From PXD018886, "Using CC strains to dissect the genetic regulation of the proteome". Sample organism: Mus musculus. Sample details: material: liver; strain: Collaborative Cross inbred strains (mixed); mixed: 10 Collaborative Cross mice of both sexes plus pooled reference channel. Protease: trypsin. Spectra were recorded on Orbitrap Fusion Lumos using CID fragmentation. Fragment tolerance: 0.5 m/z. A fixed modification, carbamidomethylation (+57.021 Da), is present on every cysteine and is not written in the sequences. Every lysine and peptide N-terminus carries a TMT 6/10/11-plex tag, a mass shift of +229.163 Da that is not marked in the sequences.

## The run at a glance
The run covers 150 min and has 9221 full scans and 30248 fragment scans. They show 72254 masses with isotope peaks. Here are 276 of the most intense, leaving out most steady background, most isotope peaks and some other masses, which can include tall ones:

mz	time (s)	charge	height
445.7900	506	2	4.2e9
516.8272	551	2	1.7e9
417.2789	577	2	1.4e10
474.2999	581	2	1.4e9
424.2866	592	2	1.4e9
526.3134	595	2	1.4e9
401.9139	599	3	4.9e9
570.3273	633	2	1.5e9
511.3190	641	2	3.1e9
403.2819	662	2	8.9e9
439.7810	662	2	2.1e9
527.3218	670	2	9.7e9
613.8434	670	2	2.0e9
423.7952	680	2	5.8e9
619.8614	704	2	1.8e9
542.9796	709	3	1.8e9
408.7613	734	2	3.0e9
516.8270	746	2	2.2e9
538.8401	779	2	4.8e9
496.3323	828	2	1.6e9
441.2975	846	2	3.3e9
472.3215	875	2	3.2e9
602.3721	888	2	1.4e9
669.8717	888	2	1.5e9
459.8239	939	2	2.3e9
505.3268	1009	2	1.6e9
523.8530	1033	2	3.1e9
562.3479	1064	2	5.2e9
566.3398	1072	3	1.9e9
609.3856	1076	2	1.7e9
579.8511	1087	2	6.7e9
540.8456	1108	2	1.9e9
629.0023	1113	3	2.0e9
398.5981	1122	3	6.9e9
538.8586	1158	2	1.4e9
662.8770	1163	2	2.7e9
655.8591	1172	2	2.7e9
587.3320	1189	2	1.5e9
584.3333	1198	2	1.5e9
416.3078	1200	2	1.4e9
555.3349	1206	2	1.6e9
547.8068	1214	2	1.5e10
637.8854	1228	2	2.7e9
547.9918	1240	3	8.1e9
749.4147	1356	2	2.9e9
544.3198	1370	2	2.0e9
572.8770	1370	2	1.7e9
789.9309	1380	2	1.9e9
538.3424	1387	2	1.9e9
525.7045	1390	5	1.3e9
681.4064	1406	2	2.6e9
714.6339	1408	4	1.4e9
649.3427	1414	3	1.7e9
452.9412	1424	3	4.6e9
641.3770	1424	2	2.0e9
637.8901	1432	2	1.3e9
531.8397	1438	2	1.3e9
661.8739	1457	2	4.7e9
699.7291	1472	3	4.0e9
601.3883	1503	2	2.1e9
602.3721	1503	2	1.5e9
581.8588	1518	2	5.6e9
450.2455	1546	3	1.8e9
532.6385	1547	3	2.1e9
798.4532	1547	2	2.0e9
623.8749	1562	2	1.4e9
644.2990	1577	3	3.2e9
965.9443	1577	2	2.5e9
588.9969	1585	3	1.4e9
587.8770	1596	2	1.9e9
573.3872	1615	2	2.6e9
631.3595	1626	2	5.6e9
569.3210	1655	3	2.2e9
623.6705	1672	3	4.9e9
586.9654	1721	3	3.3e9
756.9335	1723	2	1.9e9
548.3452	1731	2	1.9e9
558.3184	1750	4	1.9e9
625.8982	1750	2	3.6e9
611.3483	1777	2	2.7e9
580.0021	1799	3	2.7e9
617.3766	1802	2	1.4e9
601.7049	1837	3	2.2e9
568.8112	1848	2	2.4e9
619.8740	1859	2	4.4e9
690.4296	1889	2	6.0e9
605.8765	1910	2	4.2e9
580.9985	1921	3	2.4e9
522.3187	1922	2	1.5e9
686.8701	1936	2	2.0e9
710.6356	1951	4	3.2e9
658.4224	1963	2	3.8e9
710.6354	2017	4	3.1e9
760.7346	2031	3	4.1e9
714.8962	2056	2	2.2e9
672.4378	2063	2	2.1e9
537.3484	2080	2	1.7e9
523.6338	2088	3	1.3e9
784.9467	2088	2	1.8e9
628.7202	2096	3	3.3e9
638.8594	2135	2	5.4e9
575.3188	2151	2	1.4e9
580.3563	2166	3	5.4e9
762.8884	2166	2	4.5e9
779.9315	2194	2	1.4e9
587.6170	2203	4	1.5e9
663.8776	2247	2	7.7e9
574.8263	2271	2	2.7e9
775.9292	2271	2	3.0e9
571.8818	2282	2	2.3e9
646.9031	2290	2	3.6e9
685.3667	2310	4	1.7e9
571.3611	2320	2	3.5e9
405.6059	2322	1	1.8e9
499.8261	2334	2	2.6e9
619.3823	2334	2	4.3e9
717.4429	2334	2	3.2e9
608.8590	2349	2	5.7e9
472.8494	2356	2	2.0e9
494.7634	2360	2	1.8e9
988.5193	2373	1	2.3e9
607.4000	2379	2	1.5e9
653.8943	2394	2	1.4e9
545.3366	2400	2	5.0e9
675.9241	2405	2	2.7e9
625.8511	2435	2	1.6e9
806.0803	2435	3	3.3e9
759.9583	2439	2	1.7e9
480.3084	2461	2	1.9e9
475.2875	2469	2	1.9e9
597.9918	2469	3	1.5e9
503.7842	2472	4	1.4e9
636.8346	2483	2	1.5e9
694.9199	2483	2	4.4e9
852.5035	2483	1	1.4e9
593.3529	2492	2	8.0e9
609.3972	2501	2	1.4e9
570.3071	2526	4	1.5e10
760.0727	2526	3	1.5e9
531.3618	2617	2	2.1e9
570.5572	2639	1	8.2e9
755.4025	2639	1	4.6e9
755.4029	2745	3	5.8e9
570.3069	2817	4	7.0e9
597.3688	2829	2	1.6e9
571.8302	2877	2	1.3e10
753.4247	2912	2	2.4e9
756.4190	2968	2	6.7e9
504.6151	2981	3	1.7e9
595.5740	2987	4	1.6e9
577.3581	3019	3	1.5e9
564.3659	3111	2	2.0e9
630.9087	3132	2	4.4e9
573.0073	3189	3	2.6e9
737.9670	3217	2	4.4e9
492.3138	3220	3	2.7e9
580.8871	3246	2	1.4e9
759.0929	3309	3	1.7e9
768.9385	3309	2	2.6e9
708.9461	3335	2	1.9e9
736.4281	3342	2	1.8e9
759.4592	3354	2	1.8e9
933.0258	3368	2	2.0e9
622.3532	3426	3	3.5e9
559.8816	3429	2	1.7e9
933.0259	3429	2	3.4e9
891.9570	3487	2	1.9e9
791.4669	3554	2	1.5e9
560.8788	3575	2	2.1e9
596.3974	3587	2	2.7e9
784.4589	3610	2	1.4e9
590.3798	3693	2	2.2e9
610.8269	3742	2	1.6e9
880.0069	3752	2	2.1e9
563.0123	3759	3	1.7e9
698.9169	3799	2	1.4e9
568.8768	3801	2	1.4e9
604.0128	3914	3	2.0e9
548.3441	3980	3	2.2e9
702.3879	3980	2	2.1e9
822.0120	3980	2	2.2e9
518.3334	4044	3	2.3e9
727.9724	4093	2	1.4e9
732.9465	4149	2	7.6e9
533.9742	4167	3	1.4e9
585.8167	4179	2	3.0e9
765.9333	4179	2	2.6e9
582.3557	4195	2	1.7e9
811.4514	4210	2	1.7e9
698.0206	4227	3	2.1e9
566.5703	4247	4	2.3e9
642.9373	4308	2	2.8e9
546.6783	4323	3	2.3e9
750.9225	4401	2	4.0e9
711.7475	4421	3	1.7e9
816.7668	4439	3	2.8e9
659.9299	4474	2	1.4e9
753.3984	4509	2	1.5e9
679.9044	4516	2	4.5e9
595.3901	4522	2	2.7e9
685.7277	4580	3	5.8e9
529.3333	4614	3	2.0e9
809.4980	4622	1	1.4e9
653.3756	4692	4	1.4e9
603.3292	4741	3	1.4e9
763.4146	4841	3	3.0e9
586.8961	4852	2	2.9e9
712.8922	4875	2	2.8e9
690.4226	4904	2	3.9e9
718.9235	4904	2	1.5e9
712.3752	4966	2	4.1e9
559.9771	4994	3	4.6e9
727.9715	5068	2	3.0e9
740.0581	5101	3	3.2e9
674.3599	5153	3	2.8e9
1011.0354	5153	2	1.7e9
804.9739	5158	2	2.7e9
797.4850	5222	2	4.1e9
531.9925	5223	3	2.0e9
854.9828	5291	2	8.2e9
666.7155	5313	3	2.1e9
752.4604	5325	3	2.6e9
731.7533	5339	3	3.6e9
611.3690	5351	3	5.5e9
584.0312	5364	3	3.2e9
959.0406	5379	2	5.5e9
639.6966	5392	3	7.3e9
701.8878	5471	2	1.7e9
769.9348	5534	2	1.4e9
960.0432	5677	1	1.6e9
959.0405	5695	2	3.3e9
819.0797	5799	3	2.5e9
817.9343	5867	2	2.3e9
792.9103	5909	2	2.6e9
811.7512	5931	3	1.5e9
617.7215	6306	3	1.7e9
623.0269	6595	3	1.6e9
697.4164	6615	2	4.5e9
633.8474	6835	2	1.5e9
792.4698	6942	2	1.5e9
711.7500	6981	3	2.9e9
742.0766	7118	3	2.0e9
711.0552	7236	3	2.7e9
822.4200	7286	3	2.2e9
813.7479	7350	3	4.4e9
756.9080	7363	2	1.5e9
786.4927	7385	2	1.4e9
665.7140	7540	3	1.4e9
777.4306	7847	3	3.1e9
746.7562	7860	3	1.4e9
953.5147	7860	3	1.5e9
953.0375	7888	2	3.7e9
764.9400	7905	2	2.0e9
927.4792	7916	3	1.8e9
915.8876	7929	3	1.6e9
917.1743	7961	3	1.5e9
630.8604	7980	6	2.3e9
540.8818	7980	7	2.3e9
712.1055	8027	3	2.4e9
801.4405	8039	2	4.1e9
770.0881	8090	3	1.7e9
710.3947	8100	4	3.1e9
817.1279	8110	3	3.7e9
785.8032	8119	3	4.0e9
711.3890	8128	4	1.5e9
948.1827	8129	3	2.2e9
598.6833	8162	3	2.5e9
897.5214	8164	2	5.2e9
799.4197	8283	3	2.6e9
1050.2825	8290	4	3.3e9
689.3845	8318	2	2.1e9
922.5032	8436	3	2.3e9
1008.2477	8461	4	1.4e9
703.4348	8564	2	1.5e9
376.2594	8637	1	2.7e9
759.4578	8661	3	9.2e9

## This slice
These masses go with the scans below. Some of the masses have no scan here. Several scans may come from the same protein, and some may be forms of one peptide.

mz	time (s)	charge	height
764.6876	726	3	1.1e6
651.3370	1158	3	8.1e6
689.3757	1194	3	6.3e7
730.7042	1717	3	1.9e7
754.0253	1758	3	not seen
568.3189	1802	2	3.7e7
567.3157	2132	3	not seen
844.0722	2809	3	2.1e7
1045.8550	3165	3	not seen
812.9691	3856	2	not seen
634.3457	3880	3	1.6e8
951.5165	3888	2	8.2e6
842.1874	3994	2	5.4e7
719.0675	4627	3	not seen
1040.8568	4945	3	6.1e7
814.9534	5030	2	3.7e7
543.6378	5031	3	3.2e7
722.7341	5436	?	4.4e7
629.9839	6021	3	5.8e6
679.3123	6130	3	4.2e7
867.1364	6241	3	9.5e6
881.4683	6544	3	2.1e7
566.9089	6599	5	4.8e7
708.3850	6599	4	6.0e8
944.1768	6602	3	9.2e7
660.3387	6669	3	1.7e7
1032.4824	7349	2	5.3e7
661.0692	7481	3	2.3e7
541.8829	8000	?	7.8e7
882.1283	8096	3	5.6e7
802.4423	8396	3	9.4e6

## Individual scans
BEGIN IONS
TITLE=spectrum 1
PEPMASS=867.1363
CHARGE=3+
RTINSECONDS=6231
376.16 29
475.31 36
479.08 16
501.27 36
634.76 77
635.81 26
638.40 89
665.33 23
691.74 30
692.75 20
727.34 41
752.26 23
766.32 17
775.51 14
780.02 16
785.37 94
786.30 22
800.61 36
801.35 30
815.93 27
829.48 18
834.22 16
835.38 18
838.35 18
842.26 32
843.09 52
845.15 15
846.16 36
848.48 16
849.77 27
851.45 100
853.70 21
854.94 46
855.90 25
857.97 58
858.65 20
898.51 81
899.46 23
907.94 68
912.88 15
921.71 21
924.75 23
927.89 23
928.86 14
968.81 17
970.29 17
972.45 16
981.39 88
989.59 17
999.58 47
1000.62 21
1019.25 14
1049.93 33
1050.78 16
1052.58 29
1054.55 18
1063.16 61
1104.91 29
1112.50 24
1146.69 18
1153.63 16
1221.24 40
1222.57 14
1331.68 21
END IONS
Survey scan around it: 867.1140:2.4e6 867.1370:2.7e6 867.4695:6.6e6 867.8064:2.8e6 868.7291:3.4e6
Putative peptide: RDPSSVPNADNAFTLFYVK (99%)
From: Conserved oligomeric Golgi complex subunit 3 (Cog3, Q8CI04)
Assigned peaks:
- y1, 376.16
- y2, 475.31
- b2, 501.27
- b10(2+), 634.76
- y3, 638.40
- b11(2+), 691.74
- b12(2+), 727.34
- y4, 785.37
- y4 13C, 786.30
- b13(2+), 801.35
- b14(2+), 851.45
- y5, 898.51
- y5 13C, 899.46
- b15(2+), 907.94
- b16-18(2+), 972.45
- b16(2+), 981.39
- y6, 999.58
- y6 13C, 1000.62
- y17(2+), 1049.93
- b17(2+), 1063.16
- b18(2+), 1112.50
- y7, 1146.69
- b9, 1153.63
- y9, 1331.68

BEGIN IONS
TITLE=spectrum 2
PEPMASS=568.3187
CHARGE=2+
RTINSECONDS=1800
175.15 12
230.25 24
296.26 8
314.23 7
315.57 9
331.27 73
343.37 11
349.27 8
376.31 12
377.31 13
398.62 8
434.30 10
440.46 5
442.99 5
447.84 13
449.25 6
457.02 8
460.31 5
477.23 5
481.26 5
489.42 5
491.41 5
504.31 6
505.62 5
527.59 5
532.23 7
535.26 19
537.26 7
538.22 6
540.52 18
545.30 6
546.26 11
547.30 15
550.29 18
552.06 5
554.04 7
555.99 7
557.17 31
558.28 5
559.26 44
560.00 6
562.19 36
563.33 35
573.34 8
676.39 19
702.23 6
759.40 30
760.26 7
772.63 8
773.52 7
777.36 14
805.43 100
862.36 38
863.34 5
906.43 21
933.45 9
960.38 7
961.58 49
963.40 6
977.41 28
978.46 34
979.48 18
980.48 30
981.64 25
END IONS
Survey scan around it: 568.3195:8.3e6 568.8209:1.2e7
Putative peptide: FGELEGVR (99%)
From: Cytidine and dCMP deaminase domain-containing protein 1 (Cdadc1, Q8BMD5)
Assigned peaks:
- y1, 175.15
- y3-17, 314.23
- y3, 331.27
- a1, 349.27
- b1, 377.31
- b2, 434.30
- y4, 460.31
- a3, 535.26
- b3-18, 545.30
- b3-17, 546.26
- parent-18(2+), 559.26
- y5, 573.34
- b4, 676.39
- y7, 759.40
- y7 13C, 760.26
- b5, 805.43
- b6, 862.36
- b6 13C, 863.34
- b7, 961.58

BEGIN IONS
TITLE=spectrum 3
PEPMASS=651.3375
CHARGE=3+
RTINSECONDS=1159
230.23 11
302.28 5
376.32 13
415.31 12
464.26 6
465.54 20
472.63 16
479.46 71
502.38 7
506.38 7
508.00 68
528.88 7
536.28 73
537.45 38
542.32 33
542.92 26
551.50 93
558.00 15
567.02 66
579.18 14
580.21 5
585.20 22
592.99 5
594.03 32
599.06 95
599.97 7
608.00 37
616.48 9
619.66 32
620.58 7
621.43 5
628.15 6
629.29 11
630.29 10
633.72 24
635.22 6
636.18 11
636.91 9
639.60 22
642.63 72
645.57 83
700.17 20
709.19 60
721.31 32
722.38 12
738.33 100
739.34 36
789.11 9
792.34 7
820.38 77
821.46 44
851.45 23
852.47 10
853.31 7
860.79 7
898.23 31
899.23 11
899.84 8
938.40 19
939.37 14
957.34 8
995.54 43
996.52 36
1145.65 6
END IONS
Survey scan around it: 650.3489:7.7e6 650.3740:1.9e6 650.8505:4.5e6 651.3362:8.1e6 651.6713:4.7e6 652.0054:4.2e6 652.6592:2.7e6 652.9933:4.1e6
Putative peptide: EFSQVHGSISDCK (99%)
From: Kinesin-like protein KIF1B (Kif1b, Q60575)
Assigned peaks:
- y1, 376.32
- b6(2+), 479.46
- b2, 506.38
- b7(2+), 508.00
- y2, 536.28
- b8-18(2+), 542.32
- b8(2+), 551.50
- y8-18(2+), 558.00
- y8(2+), 567.02
- b9(2+), 608.00
- y9(2+), 616.48
- parent-18(3+), 645.57
- b11(2+), 709.19
- b4, 721.31
- b4 13C, 722.38
- y4, 738.33
- y4 13C, 739.34
- b12(2+) or y12-17(2+), 789.11
- a5, 792.34
- b5, 820.38
- b5 13C, 821.46
- y5, 851.45
- y5 13C, 852.47
- y6, 938.40
- y6 13C, 939.37
- b6, 957.34
- y7, 995.54

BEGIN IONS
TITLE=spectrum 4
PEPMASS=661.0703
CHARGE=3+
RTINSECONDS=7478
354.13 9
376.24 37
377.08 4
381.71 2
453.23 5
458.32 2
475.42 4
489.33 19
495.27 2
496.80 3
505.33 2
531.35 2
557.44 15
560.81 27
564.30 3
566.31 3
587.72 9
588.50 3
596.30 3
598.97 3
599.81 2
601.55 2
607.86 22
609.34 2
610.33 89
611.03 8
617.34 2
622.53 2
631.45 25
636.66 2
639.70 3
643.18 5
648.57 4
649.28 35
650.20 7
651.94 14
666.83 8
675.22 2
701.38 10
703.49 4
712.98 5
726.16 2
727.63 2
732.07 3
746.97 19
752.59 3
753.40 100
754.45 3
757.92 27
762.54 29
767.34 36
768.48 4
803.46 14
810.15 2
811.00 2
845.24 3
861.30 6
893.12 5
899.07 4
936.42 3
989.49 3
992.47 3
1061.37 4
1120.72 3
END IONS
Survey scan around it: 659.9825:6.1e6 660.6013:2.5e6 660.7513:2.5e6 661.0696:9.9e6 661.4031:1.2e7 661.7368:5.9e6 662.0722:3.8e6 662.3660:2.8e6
Putative peptide: EVVPLPQQVLCLK (99%)
From: HECT-type E3 ubiquitin transferase (Herc1, E9PZP8)
Assigned peaks:
- y1, 376.24
- y1 13C, 377.08
- b2, 458.32
- y2, 489.33
- y6(2+), 495.27
- b7(2+), 496.80
- b3, 557.44
- b8(2+), 560.81
- y8(2+), 607.86
- b9(2+), 610.33
- y3-18, 631.45
- y3, 649.28
- y3 13C, 650.20
- b10(2+), 666.83
- y10(2+), 712.98
- b11(2+), 746.97
- y4 or y11(2+), 762.54
- b5, 767.34
- b5 13C, 768.48
- b12(2+), 803.46
- y6, 989.49
- b7, 992.47
- b8, 1120.72

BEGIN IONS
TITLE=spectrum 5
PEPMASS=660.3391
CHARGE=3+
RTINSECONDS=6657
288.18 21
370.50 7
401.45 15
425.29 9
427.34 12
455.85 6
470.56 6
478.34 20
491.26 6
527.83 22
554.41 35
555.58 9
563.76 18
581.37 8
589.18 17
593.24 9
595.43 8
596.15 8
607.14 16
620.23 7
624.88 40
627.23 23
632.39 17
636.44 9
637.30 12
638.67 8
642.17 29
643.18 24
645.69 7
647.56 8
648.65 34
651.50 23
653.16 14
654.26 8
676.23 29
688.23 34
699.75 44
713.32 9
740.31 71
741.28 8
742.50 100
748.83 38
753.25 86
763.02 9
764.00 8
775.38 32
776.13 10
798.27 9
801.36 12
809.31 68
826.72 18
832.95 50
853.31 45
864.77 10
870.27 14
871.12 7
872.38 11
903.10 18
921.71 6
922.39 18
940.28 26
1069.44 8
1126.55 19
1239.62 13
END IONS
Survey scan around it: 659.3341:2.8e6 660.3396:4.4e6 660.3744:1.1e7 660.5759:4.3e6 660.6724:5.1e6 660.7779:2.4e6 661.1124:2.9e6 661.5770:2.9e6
Putative peptide: SYFPESWLWEIHR (99%)
From: Complement C5 (C5, P06684)
Assigned peaks:
- y3, 425.29
- y6(2+), 427.34
- b6(2+), 470.56
- y4, 554.41
- y4 13C, 555.58
- y8(2+) or b7(2+), 563.76
- b8(2+), 620.23
- b3, 627.23
- b9(2+), 713.32
- y5, 740.31
- y5 13C, 741.28
- b5 or y6, 853.31
- b12(2+), 903.10
- b6-18, 922.39
- b6, 940.28
- y8 or b7, 1126.55
- b8, 1239.62

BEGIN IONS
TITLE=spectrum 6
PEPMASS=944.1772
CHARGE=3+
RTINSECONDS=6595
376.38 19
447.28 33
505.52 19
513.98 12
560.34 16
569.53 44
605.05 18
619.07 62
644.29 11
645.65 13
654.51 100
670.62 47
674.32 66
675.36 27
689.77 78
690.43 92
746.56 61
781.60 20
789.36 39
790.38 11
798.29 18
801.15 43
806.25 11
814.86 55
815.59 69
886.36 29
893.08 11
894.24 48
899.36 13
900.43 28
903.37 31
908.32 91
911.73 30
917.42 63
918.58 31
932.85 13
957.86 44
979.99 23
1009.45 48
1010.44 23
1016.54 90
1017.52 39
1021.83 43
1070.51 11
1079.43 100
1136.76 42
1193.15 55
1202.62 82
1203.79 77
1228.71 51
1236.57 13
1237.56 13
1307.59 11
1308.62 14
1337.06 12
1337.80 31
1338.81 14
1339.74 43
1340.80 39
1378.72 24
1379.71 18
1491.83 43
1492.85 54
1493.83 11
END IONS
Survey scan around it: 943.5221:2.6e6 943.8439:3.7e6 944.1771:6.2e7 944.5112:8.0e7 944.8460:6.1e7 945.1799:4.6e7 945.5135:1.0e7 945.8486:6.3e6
Putative peptide: GNWGHLDQVAALHWVQDNIAK (99%)
From: Carboxylesterase 1E (Ces1e, Q64176)
Assigned peaks:
- y1, 376.38
- y2, 447.28
- b7(2+), 505.52
- y3, 560.34
- b8(2+), 569.53
- b9(2+), 619.07
- b4, 644.29
- b10(2+), 654.51
- y4, 674.32
- y4 13C, 675.36
- b11(2+), 689.77
- b12(2+), 746.56
- y5, 789.36
- y5 13C, 790.38
- y12(2+), 798.29
- b13(2+), 814.86
- b6, 894.24
- y6-17, 900.43
- b14(2+), 908.32
- y14(2+), 911.73
- y6, 917.42
- y6 13C, 918.58
- b15(2+), 957.86
- b7, 1009.45
- b7 13C, 1010.44
- y7, 1016.54
- y7 13C, 1017.52
- b16(2+), 1021.83
- b17-17(2+) or b17-18(2+), 1070.51
- b17(2+), 1079.43
- y8, 1202.62
- y8 13C, 1203.79
- b9, 1236.57
- b9 13C, 1237.56
- b10, 1307.59
- y9, 1339.74
- y9 13C, 1340.80
- b11, 1378.72
- b11 13C, 1379.71
- b12, 1491.83

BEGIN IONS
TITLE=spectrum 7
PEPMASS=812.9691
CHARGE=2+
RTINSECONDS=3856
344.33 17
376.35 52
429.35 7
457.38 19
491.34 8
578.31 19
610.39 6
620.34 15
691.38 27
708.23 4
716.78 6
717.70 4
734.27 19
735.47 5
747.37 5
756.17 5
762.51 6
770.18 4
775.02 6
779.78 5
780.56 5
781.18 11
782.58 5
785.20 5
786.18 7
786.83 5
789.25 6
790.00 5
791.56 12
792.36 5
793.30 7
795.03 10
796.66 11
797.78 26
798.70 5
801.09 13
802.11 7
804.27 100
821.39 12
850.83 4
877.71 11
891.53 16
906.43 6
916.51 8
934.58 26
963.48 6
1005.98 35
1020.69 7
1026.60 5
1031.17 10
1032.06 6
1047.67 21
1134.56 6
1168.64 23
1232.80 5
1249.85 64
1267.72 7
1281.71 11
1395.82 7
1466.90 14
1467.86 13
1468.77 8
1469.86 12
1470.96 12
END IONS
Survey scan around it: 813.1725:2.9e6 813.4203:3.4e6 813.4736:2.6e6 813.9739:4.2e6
Putative peptide: NLYNSILSDK (99%)
From: Nipped-B-like protein (Nipbl, Q6KCD5)
Assigned peaks:
- b1, 344.33
- y1, 376.35
- a2, 429.35
- b2, 457.38
- y2, 491.34
- y3, 578.31
- b3, 620.34
- y4, 691.38
- b4, 734.27
- b4 13C, 735.47
- b5, 821.39
- y6, 891.53
- a6, 906.43
- b6-18, 916.51
- b6, 934.58
- y7, 1005.98
- b7, 1047.67
- b8, 1134.56
- y8, 1168.64
- b9-17, 1232.80
- b9, 1249.85
- y9, 1281.71

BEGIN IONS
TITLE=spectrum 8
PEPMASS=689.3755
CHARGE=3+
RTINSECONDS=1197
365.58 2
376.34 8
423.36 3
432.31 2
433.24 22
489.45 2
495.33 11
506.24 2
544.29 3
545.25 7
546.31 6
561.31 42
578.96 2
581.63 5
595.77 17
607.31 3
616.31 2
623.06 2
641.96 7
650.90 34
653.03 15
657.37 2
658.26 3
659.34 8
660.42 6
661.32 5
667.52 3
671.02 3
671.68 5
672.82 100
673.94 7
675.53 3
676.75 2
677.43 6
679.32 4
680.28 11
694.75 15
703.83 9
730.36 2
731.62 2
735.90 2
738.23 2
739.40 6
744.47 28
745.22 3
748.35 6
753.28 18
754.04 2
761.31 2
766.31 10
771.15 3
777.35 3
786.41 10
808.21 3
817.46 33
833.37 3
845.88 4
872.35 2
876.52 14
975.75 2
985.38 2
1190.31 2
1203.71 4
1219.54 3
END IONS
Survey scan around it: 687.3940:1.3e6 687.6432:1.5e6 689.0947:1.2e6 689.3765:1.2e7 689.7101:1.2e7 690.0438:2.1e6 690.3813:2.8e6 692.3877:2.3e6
Putative peptide: AGHPSSPPMVDTVQGK (99%)
From: Carboxylesterase 1E (Ces1e, Q64176)
Assigned peaks:
- y1, 376.34
- b7(2+), 432.31
- y2, 433.24
- b3, 495.33
- y3-17, 544.29
- y3, 561.31
- b10(2+), 595.77
- y10(2+), 650.90
- b5, 679.32
- y11(2+) or b12-18(2+), 694.75
- b12(2+), 703.83
- y5-17 or b13-18(2+), 744.47
- b6-18, 748.35
- b13(2+), 753.28
- b6, 766.31
- y13(2+), 786.41
- b14(2+), 817.46
- y6, 876.52
- y9, 1203.71

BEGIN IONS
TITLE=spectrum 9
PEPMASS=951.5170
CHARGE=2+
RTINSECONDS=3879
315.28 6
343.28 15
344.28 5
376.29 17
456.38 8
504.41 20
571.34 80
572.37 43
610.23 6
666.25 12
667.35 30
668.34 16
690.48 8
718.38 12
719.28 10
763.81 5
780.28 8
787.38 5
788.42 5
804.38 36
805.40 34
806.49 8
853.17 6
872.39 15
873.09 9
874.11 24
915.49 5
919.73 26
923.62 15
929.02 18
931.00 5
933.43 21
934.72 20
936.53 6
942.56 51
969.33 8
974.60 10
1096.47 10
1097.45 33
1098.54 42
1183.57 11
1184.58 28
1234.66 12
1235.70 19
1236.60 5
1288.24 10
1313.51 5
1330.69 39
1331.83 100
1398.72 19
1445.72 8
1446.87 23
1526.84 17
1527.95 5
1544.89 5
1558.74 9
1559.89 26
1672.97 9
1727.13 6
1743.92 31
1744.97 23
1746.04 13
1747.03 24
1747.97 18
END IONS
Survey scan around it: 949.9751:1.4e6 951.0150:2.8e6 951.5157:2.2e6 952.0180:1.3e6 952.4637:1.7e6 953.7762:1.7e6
Putative peptide: LLDFSYEHYQK picked at isotope +1 (99%)
From: BOS complex subunit NCLN (Ncln, Q8VCM8)
Assigned peaks:
- a1, 315.28
- b1, 343.28
- y1, 376.29
- b2, 456.38
- y2, 504.41
- b3, 571.34
- y8(2+), 666.25
- y3, 667.35
- y3 13C, 668.34
- a4 or b9-18(2+), 690.48
- b4, 718.38
- b5-17, 788.42
- y4, 804.38
- y5-18, 915.49
- y5, 933.43
- y6, 1096.47
- b7, 1097.45
- y7, 1183.57
- b8, 1234.66
- y8-17, 1313.51
- y8, 1330.69
- y9, 1445.72
- y10, 1558.74

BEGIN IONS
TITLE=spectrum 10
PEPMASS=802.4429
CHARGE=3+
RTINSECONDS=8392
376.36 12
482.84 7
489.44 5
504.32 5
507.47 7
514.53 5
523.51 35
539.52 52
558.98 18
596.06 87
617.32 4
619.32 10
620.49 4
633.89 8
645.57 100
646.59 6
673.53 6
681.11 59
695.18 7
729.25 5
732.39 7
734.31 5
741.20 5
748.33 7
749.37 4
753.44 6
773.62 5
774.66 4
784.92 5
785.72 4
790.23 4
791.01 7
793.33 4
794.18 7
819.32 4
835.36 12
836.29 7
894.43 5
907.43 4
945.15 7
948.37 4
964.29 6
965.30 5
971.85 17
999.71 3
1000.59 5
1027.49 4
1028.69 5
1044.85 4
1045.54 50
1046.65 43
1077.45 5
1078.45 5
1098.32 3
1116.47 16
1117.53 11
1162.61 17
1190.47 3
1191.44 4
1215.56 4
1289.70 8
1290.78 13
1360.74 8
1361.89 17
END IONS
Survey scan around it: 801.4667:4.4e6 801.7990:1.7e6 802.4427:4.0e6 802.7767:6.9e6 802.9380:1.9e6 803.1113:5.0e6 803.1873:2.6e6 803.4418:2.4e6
Putative peptide: DAAWYQLLVAPLSEDQK (99%)
From: Importin-8 (Ipo8, Q7TMY7)
Assigned peaks:
- y1, 376.36
- y2, 504.32
- y7(2+), 523.51
- b7(2+), 539.52
- y8(2+), 558.98
- b8(2+), 596.06
- y3, 619.32
- y3 13C, 620.49
- b9(2+), 645.57
- b10(2+), 681.11
- y4, 748.33
- y4 13C, 749.37
- y5, 835.36
- y7-18, 1027.49
- y7, 1045.54
- b7, 1077.45
- y8, 1116.47
- y8 13C, 1117.53
- a8, 1162.61
- y9, 1215.56
- b9, 1289.70
- b10, 1360.74

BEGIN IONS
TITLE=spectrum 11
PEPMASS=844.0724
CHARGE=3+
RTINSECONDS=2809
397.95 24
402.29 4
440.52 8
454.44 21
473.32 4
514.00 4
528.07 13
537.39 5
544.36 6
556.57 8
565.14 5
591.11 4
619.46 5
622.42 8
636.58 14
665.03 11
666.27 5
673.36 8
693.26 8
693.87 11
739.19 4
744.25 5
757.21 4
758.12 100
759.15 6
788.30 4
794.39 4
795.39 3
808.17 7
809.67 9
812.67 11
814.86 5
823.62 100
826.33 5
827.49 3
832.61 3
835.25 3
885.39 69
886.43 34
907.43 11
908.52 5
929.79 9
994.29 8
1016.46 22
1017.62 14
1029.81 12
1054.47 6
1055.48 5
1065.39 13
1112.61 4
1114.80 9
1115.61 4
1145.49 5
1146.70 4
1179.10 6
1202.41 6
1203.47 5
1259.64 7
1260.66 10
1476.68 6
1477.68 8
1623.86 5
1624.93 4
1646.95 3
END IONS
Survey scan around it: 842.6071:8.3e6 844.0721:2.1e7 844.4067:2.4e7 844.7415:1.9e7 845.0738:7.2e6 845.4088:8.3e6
Putative peptide: GLHEQIFGCGGEMPDEAAVQR (99%)
From: DNA polymerase subunit gamma-1 (Polg, P54099)
Assigned peaks:
- b5(2+), 397.95
- y3, 402.29
- b6(2+), 454.44
- y4, 473.32
- b7(2+), 528.07
- b3, 537.39
- y5, 544.36
- b9(2+), 636.58
- b10(2+), 665.03
- y6, 673.36
- b11(2+), 693.26
- b12(2+), 758.12
- y7, 788.30
- b5, 794.39
- y15(2+), 812.67
- b13(2+), 823.62
- y8, 885.39
- y8 13C, 886.43
- b6, 907.43
- b6 13C, 908.52
- b15(2+), 929.79
- y9, 1016.46
- y9 13C, 1017.62
- b17(2+), 1029.81
- b7, 1054.47
- b18(2+), 1065.39
- b19(2+), 1114.80
- y10, 1145.49
- y11, 1202.41
- y11 13C, 1203.47
- y12, 1259.64
- y14, 1476.68
- y15, 1623.86
- y15 13C, 1624.93

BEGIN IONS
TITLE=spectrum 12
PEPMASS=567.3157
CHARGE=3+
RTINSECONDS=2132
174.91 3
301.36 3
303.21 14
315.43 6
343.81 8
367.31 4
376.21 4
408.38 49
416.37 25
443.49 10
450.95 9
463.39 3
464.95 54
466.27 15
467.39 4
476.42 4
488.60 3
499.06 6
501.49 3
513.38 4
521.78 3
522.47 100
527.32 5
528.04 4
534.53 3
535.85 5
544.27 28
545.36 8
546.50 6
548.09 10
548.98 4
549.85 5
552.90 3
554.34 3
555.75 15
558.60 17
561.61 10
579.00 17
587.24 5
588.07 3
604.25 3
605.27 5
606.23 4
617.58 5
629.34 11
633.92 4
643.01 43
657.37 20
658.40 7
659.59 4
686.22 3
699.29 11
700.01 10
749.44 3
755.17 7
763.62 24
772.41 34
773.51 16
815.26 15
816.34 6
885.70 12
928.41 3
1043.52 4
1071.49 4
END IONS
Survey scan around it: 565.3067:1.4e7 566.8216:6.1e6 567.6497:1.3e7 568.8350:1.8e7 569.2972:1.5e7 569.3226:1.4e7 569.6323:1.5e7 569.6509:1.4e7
Putative peptide: HVYGELDLQIQR (99%)
From: Coagulation factor XIII A chain (F13a1, Q8BH61)
Assigned peaks:
- y2, 303.21
- b4(2+), 343.81
- b1, 367.31
- b5(2+), 408.38
- y3, 416.37
- y7(2+), 443.49
- b6(2+), 464.95
- b2, 466.27
- b2 13C, 467.39
- b7(2+), 522.47
- y4, 544.27
- y4 13C, 545.36
- parent-18(3+), 561.61
- b8(2+), 579.00
- b3, 629.34
- b9(2+), 643.01
- y5, 657.37
- b4, 686.22
- b10(2+), 699.29
- b11(2+), 763.62
- y6, 772.41
- y6 13C, 773.51
- b5, 815.26
- b5 13C, 816.34
- b6, 928.41
- b7, 1043.52
- y9, 1071.49

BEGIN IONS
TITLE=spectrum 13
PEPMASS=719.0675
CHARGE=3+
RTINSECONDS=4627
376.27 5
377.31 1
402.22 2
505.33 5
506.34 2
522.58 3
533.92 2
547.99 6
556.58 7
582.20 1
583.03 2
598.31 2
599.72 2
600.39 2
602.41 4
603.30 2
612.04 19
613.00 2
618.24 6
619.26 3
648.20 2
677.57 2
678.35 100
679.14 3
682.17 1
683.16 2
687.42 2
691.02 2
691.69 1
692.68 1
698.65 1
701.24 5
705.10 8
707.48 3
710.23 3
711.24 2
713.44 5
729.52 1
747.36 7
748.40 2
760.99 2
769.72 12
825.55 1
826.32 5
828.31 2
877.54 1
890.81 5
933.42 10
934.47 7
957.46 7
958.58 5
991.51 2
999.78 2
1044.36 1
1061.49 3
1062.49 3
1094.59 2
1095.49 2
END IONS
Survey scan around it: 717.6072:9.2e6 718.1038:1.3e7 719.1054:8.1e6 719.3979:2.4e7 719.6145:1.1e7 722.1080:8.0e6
Putative peptide: GDSLILEHQWELEK (99%)
From: Kinesin-like protein KIF1B (Kif1b, Q60575)
Assigned peaks:
- y1, 376.27
- y1 13C, 377.31
- y2, 505.33
- y2 13C, 506.34
- y7(2+), 599.72
- b4, 602.41
- b4 13C, 603.30
- b9(2+), 612.04
- y3, 618.24
- y3 13C, 619.26
- b10(2+), 705.10
- y4, 747.36
- y4 13C, 748.40
- b11(2+), 769.72
- y5, 933.42
- y5 13C, 934.47
- b7, 957.46
- b7 13C, 958.58
- y6, 1061.49

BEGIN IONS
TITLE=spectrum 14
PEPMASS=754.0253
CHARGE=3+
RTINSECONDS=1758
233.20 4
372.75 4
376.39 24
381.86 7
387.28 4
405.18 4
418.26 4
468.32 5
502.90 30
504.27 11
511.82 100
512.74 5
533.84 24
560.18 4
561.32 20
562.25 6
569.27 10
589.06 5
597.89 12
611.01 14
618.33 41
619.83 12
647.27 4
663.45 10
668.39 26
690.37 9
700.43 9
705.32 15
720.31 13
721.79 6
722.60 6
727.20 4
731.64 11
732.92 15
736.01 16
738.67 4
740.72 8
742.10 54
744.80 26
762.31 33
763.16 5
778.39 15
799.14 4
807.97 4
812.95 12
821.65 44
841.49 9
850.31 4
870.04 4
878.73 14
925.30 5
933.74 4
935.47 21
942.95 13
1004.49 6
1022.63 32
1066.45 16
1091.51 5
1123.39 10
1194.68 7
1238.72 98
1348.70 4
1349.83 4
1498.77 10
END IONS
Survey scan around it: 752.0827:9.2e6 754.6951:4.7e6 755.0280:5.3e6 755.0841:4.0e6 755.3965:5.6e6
Putative peptide: MGGGGTMNMGDPYGSGGQK (99%)
From: Splicing factor, proline- and glutamine-rich (Sfpq, Q8VIJ6)
Assigned peaks:
- y1, 376.39
- y6(2+), 381.86
- b2, 418.26
- y2, 504.27
- y8(2+), 511.82
- b9(2+), 533.84
- y3, 561.32
- y9(2+), 569.27
- y10(2+), 597.89
- b11-18(2+), 611.01
- y4, 618.33
- b11(2+), 619.83
- y11(2+), 663.45
- b12(2+), 668.39
- b6, 690.37
- y5, 705.32
- y12(2+), 720.31
- b13-18(2+), 740.72
- y6, 762.31
- y6 13C, 763.16
- b14(2+), 778.39
- b15-18(2+), 812.95
- b15(2+) or b7, 821.65
- b16-18(2+), 841.49
- b16(2+), 850.31
- b17-18(2+), 870.04
- b17(2+), 878.73
- b8, 935.47
- b18(2+), 942.95
- y8-18, 1004.49
- y8, 1022.63
- b9, 1066.45
- b10, 1123.39
- y10, 1194.68
- b11, 1238.72
- b13, 1498.77

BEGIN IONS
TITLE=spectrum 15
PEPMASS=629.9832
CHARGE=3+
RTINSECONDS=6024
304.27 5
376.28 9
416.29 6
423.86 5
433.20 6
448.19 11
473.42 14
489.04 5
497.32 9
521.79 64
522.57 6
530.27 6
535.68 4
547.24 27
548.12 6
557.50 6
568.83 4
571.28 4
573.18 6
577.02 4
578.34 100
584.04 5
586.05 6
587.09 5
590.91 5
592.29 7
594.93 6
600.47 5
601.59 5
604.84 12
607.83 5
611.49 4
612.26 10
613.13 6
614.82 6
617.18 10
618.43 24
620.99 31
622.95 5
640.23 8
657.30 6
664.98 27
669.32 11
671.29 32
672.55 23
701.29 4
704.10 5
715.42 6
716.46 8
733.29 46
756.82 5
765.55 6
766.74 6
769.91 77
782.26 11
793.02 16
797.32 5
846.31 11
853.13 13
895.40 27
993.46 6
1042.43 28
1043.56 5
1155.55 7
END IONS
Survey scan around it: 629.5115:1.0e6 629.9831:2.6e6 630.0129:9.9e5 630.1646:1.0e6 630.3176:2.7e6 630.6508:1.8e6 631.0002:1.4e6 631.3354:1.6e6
Putative peptide: EYEMLFLVSNEER (99%)
From: Cytidine and dCMP deaminase domain-containing protein 1 (Cdadc1, Q8BMD5)
Assigned peaks:
- y7(2+), 423.86
- y3, 433.20
- b5(2+), 448.19
- y8(2+), 497.32
- b6(2+), 521.79
- y4, 547.24
- y4 13C, 548.12
- b7(2+), 578.34
- y5-17, 617.18
- b9(2+), 671.29
- y6, 733.29
- b4, 782.26
- b11(2+), 793.02
- y7, 846.31
- b5, 895.40
- y8, 993.46
- b6, 1042.43
- b6 13C, 1043.56
- b7, 1155.55

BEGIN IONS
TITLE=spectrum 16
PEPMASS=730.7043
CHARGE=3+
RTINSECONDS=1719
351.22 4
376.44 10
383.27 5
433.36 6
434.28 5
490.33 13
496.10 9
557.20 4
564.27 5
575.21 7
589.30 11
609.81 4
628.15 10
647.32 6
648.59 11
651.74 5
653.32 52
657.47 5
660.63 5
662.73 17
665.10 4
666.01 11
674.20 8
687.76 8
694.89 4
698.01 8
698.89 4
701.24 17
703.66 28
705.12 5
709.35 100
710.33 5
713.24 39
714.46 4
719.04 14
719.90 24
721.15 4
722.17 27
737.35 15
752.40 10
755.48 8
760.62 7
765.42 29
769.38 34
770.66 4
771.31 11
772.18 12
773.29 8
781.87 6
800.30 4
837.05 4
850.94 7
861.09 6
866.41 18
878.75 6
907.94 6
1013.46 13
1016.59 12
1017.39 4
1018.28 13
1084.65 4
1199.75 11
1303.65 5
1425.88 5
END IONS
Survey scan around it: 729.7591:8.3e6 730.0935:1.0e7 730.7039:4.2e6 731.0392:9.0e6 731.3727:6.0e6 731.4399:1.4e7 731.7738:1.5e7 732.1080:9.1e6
Putative peptide: M(ox)NHHPEWFNVYNK (99%)
From: Pterin-4-alpha-carbinolamine dehydratase 2 (Pcbd2, Q9CZL5)
Assigned peaks:
- y1, 376.44
- b4(2+), 383.27
- y2, 490.33
- b6(2+), 496.10
- b7(2+), 589.30
- b3, 628.15
- y3, 653.32
- b8(2+), 662.73
- y8(2+), 665.10
- y9(2+), 713.24
- b9(2+), 719.90
- a4, 737.35
- y4, 752.40
- b4, 765.42
- b10(2+), 769.38
- y10(2+), 781.87
- y5, 866.41
- y6, 1013.46
- y7, 1199.75
- y9, 1425.88

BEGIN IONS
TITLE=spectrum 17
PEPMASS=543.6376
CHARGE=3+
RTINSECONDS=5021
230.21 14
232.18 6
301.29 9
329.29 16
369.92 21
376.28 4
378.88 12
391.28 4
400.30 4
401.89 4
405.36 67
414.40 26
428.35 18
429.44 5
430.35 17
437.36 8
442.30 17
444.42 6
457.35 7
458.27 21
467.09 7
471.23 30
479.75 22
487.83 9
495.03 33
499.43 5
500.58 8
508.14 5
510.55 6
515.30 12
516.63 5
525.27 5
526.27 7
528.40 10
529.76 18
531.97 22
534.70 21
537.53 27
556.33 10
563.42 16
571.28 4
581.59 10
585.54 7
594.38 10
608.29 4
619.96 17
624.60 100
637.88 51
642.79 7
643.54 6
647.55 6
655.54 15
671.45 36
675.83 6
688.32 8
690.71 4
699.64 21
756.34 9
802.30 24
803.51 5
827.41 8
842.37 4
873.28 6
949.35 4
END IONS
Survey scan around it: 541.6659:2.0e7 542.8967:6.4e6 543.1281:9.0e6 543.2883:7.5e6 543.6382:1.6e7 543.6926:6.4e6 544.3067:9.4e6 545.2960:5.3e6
Putative peptide: VAAALTAMDNPLGR (99%)
From: Thymidine phosphorylase (Tymp, Q99N42)
Assigned peaks:
- y2, 232.18
- a1, 301.29
- b1, 329.29
- b2, 400.30
- y7(2+), 401.89
- b7-18(2+), 405.36
- b7(2+), 414.40
- y8(2+), 437.36
- y4, 442.30
- b3, 471.23
- b8(2+), 479.75
- y9(2+), 487.83
- b9-18(2+), 528.40
- b9(2+), 537.53
- y5, 556.33
- b10(2+), 594.38
- b5, 655.54
- y6, 671.45
- b12(2+), 699.64
- b6, 756.34
- y7, 802.30
- b7, 827.41

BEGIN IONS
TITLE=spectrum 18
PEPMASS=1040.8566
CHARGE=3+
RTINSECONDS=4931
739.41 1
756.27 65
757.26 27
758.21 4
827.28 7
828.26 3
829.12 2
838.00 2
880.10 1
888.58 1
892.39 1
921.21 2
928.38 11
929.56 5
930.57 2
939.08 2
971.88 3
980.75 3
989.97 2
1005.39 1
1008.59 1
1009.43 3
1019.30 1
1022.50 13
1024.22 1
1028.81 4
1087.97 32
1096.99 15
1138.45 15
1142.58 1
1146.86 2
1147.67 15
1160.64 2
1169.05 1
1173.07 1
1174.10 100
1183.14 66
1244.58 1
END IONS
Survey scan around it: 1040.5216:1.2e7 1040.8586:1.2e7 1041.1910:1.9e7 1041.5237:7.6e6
Putative peptide: PAHMLQEISSSYTTTTTITAPPSGNER picked at isotope +1 (85%); other (15%)
From: Acyl-CoA desaturase 1 (Scd1, P13516)
Assigned peaks:
- y7, 756.27
- y7 13C, 757.26
- y8, 827.28
- y8 13C, 828.26
- y9, 928.38
- y9 13C, 929.56
- b18-18(2+) or b18-17(2+), 1087.97
- b18(2+), 1096.99
- b19-18(2+) or b19-17(2+), 1138.45

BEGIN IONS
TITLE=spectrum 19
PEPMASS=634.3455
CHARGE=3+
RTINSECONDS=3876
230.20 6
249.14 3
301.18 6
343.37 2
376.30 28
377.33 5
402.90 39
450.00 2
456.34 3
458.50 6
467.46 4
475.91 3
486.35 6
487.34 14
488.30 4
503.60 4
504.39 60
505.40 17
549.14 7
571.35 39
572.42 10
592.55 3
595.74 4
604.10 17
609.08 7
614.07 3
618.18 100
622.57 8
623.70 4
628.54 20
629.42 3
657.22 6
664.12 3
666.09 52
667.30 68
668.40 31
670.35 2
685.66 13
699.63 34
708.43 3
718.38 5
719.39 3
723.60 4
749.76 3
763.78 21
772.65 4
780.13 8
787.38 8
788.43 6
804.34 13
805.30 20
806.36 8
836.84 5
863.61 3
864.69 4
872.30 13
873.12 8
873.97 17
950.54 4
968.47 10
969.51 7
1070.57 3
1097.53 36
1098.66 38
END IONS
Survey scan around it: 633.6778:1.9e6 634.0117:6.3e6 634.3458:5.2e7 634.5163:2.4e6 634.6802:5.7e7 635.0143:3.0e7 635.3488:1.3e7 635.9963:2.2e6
Putative peptide: LLDFSYEHYQK (99%)
From: BOS complex subunit NCLN (Ncln, Q8VCM8)
Assigned peaks:
- b1, 343.37
- y1, 376.30
- y1 13C, 377.33
- y4(2+) or b5(2+), 402.90
- b2, 456.34
- y5(2+), 467.46
- y2-18, 486.35
- y2-17, 487.34
- y2-17 13C, 488.30
- y2, 504.39
- y2 13C, 505.40
- b3, 571.35
- b3 13C, 572.42
- y7(2+), 592.55
- b8(2+), 618.18
- parent-18(3+), 628.54
- y8(2+), 666.09
- y3, 667.30
- y3 13C, 668.40
- b9(2+), 699.63
- b4, 718.38
- b4 13C, 719.39
- y9(2+), 723.60
- b10(2+), 763.78
- y10(2+), 780.13
- y4-17 or b5-18, 787.38
- y4, 804.34
- b5, 805.30
- b5 13C, 806.36
- b6, 968.47
- b6 13C, 969.51
- b7, 1097.53

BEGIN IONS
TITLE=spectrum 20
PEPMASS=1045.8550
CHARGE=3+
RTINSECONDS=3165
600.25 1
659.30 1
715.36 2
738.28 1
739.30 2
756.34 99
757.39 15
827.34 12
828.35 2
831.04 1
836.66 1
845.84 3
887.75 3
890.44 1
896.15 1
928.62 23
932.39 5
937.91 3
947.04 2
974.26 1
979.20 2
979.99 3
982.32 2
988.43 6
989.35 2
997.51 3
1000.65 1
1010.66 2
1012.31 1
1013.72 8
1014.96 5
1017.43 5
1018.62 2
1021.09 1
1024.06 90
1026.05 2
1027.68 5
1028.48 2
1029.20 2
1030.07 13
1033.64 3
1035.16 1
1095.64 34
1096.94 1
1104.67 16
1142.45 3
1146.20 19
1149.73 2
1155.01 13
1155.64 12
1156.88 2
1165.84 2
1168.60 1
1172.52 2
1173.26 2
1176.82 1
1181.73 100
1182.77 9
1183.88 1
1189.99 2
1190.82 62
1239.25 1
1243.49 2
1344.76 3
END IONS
Putative peptide: PAHM(ox)LQEISSSYTTTTTITAPPSGNER (90%)
From: Acyl-CoA desaturase 1 (Scd1, P13516)
Assigned peaks:
- y7, 756.34
- y7 13C, 757.39
- y8, 827.34
- y8 13C, 828.35
- b13(2+), 845.84
- y9, 928.62
- b16(2+), 997.51
- y20-18(2+), 1033.64
- b18-18(2+), 1095.64
- b18(2+), 1104.67
- y11, 1142.45
- b19-18(2+), 1146.20
- b19(2+), 1155.01
- b20-18(2+), 1181.73
- b20(2+), 1190.82
- y13, 1344.76

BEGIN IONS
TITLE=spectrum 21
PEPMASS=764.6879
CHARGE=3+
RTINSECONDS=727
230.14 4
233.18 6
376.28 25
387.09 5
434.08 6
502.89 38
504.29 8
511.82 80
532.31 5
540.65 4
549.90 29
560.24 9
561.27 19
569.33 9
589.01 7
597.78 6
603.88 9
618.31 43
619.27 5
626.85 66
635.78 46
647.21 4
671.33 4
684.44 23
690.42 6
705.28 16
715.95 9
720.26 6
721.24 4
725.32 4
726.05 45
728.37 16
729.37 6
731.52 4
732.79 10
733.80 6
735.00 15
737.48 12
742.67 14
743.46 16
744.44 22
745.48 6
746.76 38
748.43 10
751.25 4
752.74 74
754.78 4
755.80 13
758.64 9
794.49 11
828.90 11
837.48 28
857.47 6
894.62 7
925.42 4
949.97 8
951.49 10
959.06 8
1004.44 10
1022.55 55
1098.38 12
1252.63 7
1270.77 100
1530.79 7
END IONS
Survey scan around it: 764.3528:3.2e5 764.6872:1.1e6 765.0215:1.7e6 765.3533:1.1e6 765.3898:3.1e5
Relative to scan 14, the neutral mass is about 31.99 Da heavier. Shared peaks include scan 14's y1, y2, y3, y4, y5, y8, y8(2+) and y10(2+). Moved by the same mass, divided by the ion's charge: scan 14's b9 to 1098.38, b9(2+) to 549.90, b11 to 1270.77, b11(2+) to 635.78, b12(2+) to 684.44.
Putative peptide: MGGGGTM(ox)NM(ox)GDPYGSGGQK (90%); M(ox)GGGGTMNM(ox)GDPYGSGGQK (5%)
From: Splicing factor, proline- and glutamine-rich (Sfpq, Q8VIJ6)
Assigned peaks (best match):
- y1, 376.28
- y2, 504.29
- y8(2+), 511.82
- b4, 532.31
- b9-18(2+), 540.65
- b9(2+), 549.90
- y9-18(2+), 560.24
- y3, 561.27
- y9(2+) or b10-18(2+), 569.33
- y10(2+), 597.78
- y4, 618.31
- y4 13C, 619.27
- b11-18(2+), 626.85
- b11(2+), 635.78
- y11(2+), 671.33
- b12(2+), 684.44
- b6, 690.42
- y5, 705.28
- y12(2+), 728.37
- y6-18, 744.44
- y6-18 13C, 745.48
- parent-18(3+), 758.64
- b14(2+), 794.49
- b15-18(2+), 828.90
- b7, 837.48
- b16-18(2+), 857.47
- y7, 925.42
- b18-18(2+), 949.97
- b8, 951.49
- b18(2+), 959.06
- y8-18, 1004.44
- y8, 1022.55
- b9, 1098.38
- b11, 1270.77
- b13, 1530.79

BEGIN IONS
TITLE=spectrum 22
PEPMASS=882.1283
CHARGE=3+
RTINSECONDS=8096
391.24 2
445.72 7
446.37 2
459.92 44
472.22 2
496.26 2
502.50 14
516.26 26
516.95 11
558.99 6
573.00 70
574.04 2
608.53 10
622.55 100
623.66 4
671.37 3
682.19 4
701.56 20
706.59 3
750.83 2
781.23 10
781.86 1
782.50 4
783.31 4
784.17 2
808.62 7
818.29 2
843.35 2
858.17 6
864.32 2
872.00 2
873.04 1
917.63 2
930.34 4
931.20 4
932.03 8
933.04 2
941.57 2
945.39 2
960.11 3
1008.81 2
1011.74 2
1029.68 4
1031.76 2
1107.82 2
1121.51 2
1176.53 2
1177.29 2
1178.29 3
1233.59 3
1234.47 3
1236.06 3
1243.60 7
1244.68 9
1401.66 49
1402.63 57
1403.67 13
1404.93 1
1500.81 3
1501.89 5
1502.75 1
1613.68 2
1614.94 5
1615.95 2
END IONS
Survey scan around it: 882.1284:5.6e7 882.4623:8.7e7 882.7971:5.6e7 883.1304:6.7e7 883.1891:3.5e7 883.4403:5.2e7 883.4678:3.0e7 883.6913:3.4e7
Putative peptide: EHWVHILVPAGFVFGCYLDR (99%)
From: NADH dehydrogenase [ubiquinone] 1 beta subcomplex subunit 1 (Ndufb1, P0DN34)
Assigned peaks:
- b5(2+), 459.92
- b6(2+), 516.26
- b7(2+), 573.00
- y10-18(2+) or y10-17(2+), 608.53
- b8(2+), 622.55
- b3, 682.19
- y12(2+), 701.56
- b10(2+), 706.59
- y13(2+), 750.83
- b4, 781.23
- y6, 783.31
- y6 13C, 784.17
- b12(2+), 808.62
- b13(2+), 858.17
- y7, 930.34
- b15(2+), 960.11
- b18(2+), 1178.29
- y10, 1233.59
- b8, 1243.60
- y12, 1401.66
- y13, 1500.81
- y14, 1613.68

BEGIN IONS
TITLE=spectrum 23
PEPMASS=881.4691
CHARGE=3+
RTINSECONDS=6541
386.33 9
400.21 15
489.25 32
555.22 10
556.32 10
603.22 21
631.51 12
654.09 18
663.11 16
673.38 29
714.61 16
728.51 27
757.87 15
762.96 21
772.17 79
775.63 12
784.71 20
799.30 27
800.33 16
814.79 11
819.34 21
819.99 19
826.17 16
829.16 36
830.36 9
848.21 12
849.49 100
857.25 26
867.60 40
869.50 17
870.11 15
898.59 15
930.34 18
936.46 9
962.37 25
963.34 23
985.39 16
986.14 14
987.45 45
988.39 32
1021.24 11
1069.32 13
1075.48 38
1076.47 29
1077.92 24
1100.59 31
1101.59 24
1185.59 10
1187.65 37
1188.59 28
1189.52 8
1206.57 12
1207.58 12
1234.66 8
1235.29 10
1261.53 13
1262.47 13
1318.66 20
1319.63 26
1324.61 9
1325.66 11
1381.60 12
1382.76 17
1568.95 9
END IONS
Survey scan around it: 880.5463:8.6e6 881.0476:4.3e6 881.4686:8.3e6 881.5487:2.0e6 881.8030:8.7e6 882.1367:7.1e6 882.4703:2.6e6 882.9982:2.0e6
Putative peptide: SGDNPVYIWGHSLGTGVATNLVR (99%)
From: Lysophosphatidylserine lipase ABHD12 (Abhd12, Q99LR1)
Assigned peaks:
- b3, 489.25
- b4, 603.22
- y13(2+), 663.11
- y6, 673.38
- b11(2+), 728.51
- b12-18(2+), 762.96
- b12(2+), 772.17
- b6, 799.30
- b6 13C, 800.33
- b13-18(2+), 819.34
- b15-18(2+), 898.59
- y9, 930.34
- b16(2+), 936.46
- b7, 962.37
- b17(2+), 985.39
- y10, 987.45
- y10 13C, 988.39
- b18(2+), 1021.24
- b8, 1075.48
- b8 13C, 1076.47
- y11, 1100.59
- y11 13C, 1101.59
- b21(2+), 1185.59
- y12, 1187.65
- y12 13C, 1188.59
- b22(2+), 1234.66
- b9, 1261.53
- b9 13C, 1262.47
- b10, 1318.66
- y13, 1324.61
- y14, 1381.60

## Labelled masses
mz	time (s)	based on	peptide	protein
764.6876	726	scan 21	MGGGGTM(ox)NM(ox)GDPYGSGGQK (site uncertain)	Sfpq
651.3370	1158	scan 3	EFSQVHGSISDCK	Kif1b
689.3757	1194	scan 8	AGHPSSPPMVDTVQGK	Ces1e
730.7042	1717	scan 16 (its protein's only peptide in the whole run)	M(ox)NHHPEWFNVYNK	Pcbd2 (rests on one peptide)
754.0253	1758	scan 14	MGGGGTMNMGDPYGSGGQK	Sfpq
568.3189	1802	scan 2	FGELEGVR	Cdadc1
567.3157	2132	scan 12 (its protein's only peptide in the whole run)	HVYGELDLQIQR	F13a1 (rests on one peptide)
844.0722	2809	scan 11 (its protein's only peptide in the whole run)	GLHEQIFGCGGEMPDEAAVQR	Polg (rests on one peptide)
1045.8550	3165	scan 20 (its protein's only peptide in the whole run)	PAHM(ox)LQEISSSYTTTTTITAPPSGNER	Scd1 (rests on one peptide)
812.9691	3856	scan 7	NLYNSILSDK	Nipbl
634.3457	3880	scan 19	LLDFSYEHYQK	Ncln
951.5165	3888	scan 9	LLDFSYEHYQK picked at isotope +1	Ncln
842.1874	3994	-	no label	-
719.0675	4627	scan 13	GDSLILEHQWELEK	Kif1b
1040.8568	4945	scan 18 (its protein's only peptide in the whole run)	PAHMLQEISSSYTTTTTITAPPSGNER picked at isotope +1	Scd1 (rests on one peptide)
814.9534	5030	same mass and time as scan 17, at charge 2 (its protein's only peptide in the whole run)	VAAALTAMDNPLGR	Tymp (rests on one peptide)
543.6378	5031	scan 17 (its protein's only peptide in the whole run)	VAAALTAMDNPLGR	Tymp (rests on one peptide)
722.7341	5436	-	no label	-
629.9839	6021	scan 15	EYEMLFLVSNEER	Cdadc1
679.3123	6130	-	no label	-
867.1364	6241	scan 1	RDPSSVPNADNAFTLFYVK	Cog3
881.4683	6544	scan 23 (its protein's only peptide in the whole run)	SGDNPVYIWGHSLGTGVATNLVR	Abhd12 (rests on one peptide)
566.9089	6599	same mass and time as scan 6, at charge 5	GNWGHLDQVAALHWVQDNIAK	Ces1e
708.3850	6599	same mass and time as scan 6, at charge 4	GNWGHLDQVAALHWVQDNIAK	Ces1e
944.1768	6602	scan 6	GNWGHLDQVAALHWVQDNIAK	Ces1e
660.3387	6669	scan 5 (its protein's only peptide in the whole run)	SYFPESWLWEIHR	C5 (rests on one peptide)
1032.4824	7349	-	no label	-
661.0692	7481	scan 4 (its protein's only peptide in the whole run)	EVVPLPQQVLCLK	Herc1 (rests on one peptide)
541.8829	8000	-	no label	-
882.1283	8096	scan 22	EHWVHILVPAGFVFGCYLDR	Ndufb1
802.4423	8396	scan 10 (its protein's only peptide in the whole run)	DAAWYQLLVAPLSEDQK	Ipo8 (rests on one peptide)

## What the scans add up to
- Scans 2 and 15: 2 peptides of Cytidine and dCMP deaminase domain-containing protein 1 (Cdadc1, Q8BMD5). These scans cover residues 239-251 and 461-468 of its 523 residues.
- Scans 3 and 13: 2 peptides of Kinesin-like protein KIF1B (Kif1b, Q60575). These scans cover residues 1485-1498 and 1596-1608 of its 1816 residues.
- Scans 6 and 8: 2 peptides of Carboxylesterase 1E (Ces1e, Q64176). These scans cover residues 18-33 and 188-208 of its 562 residues.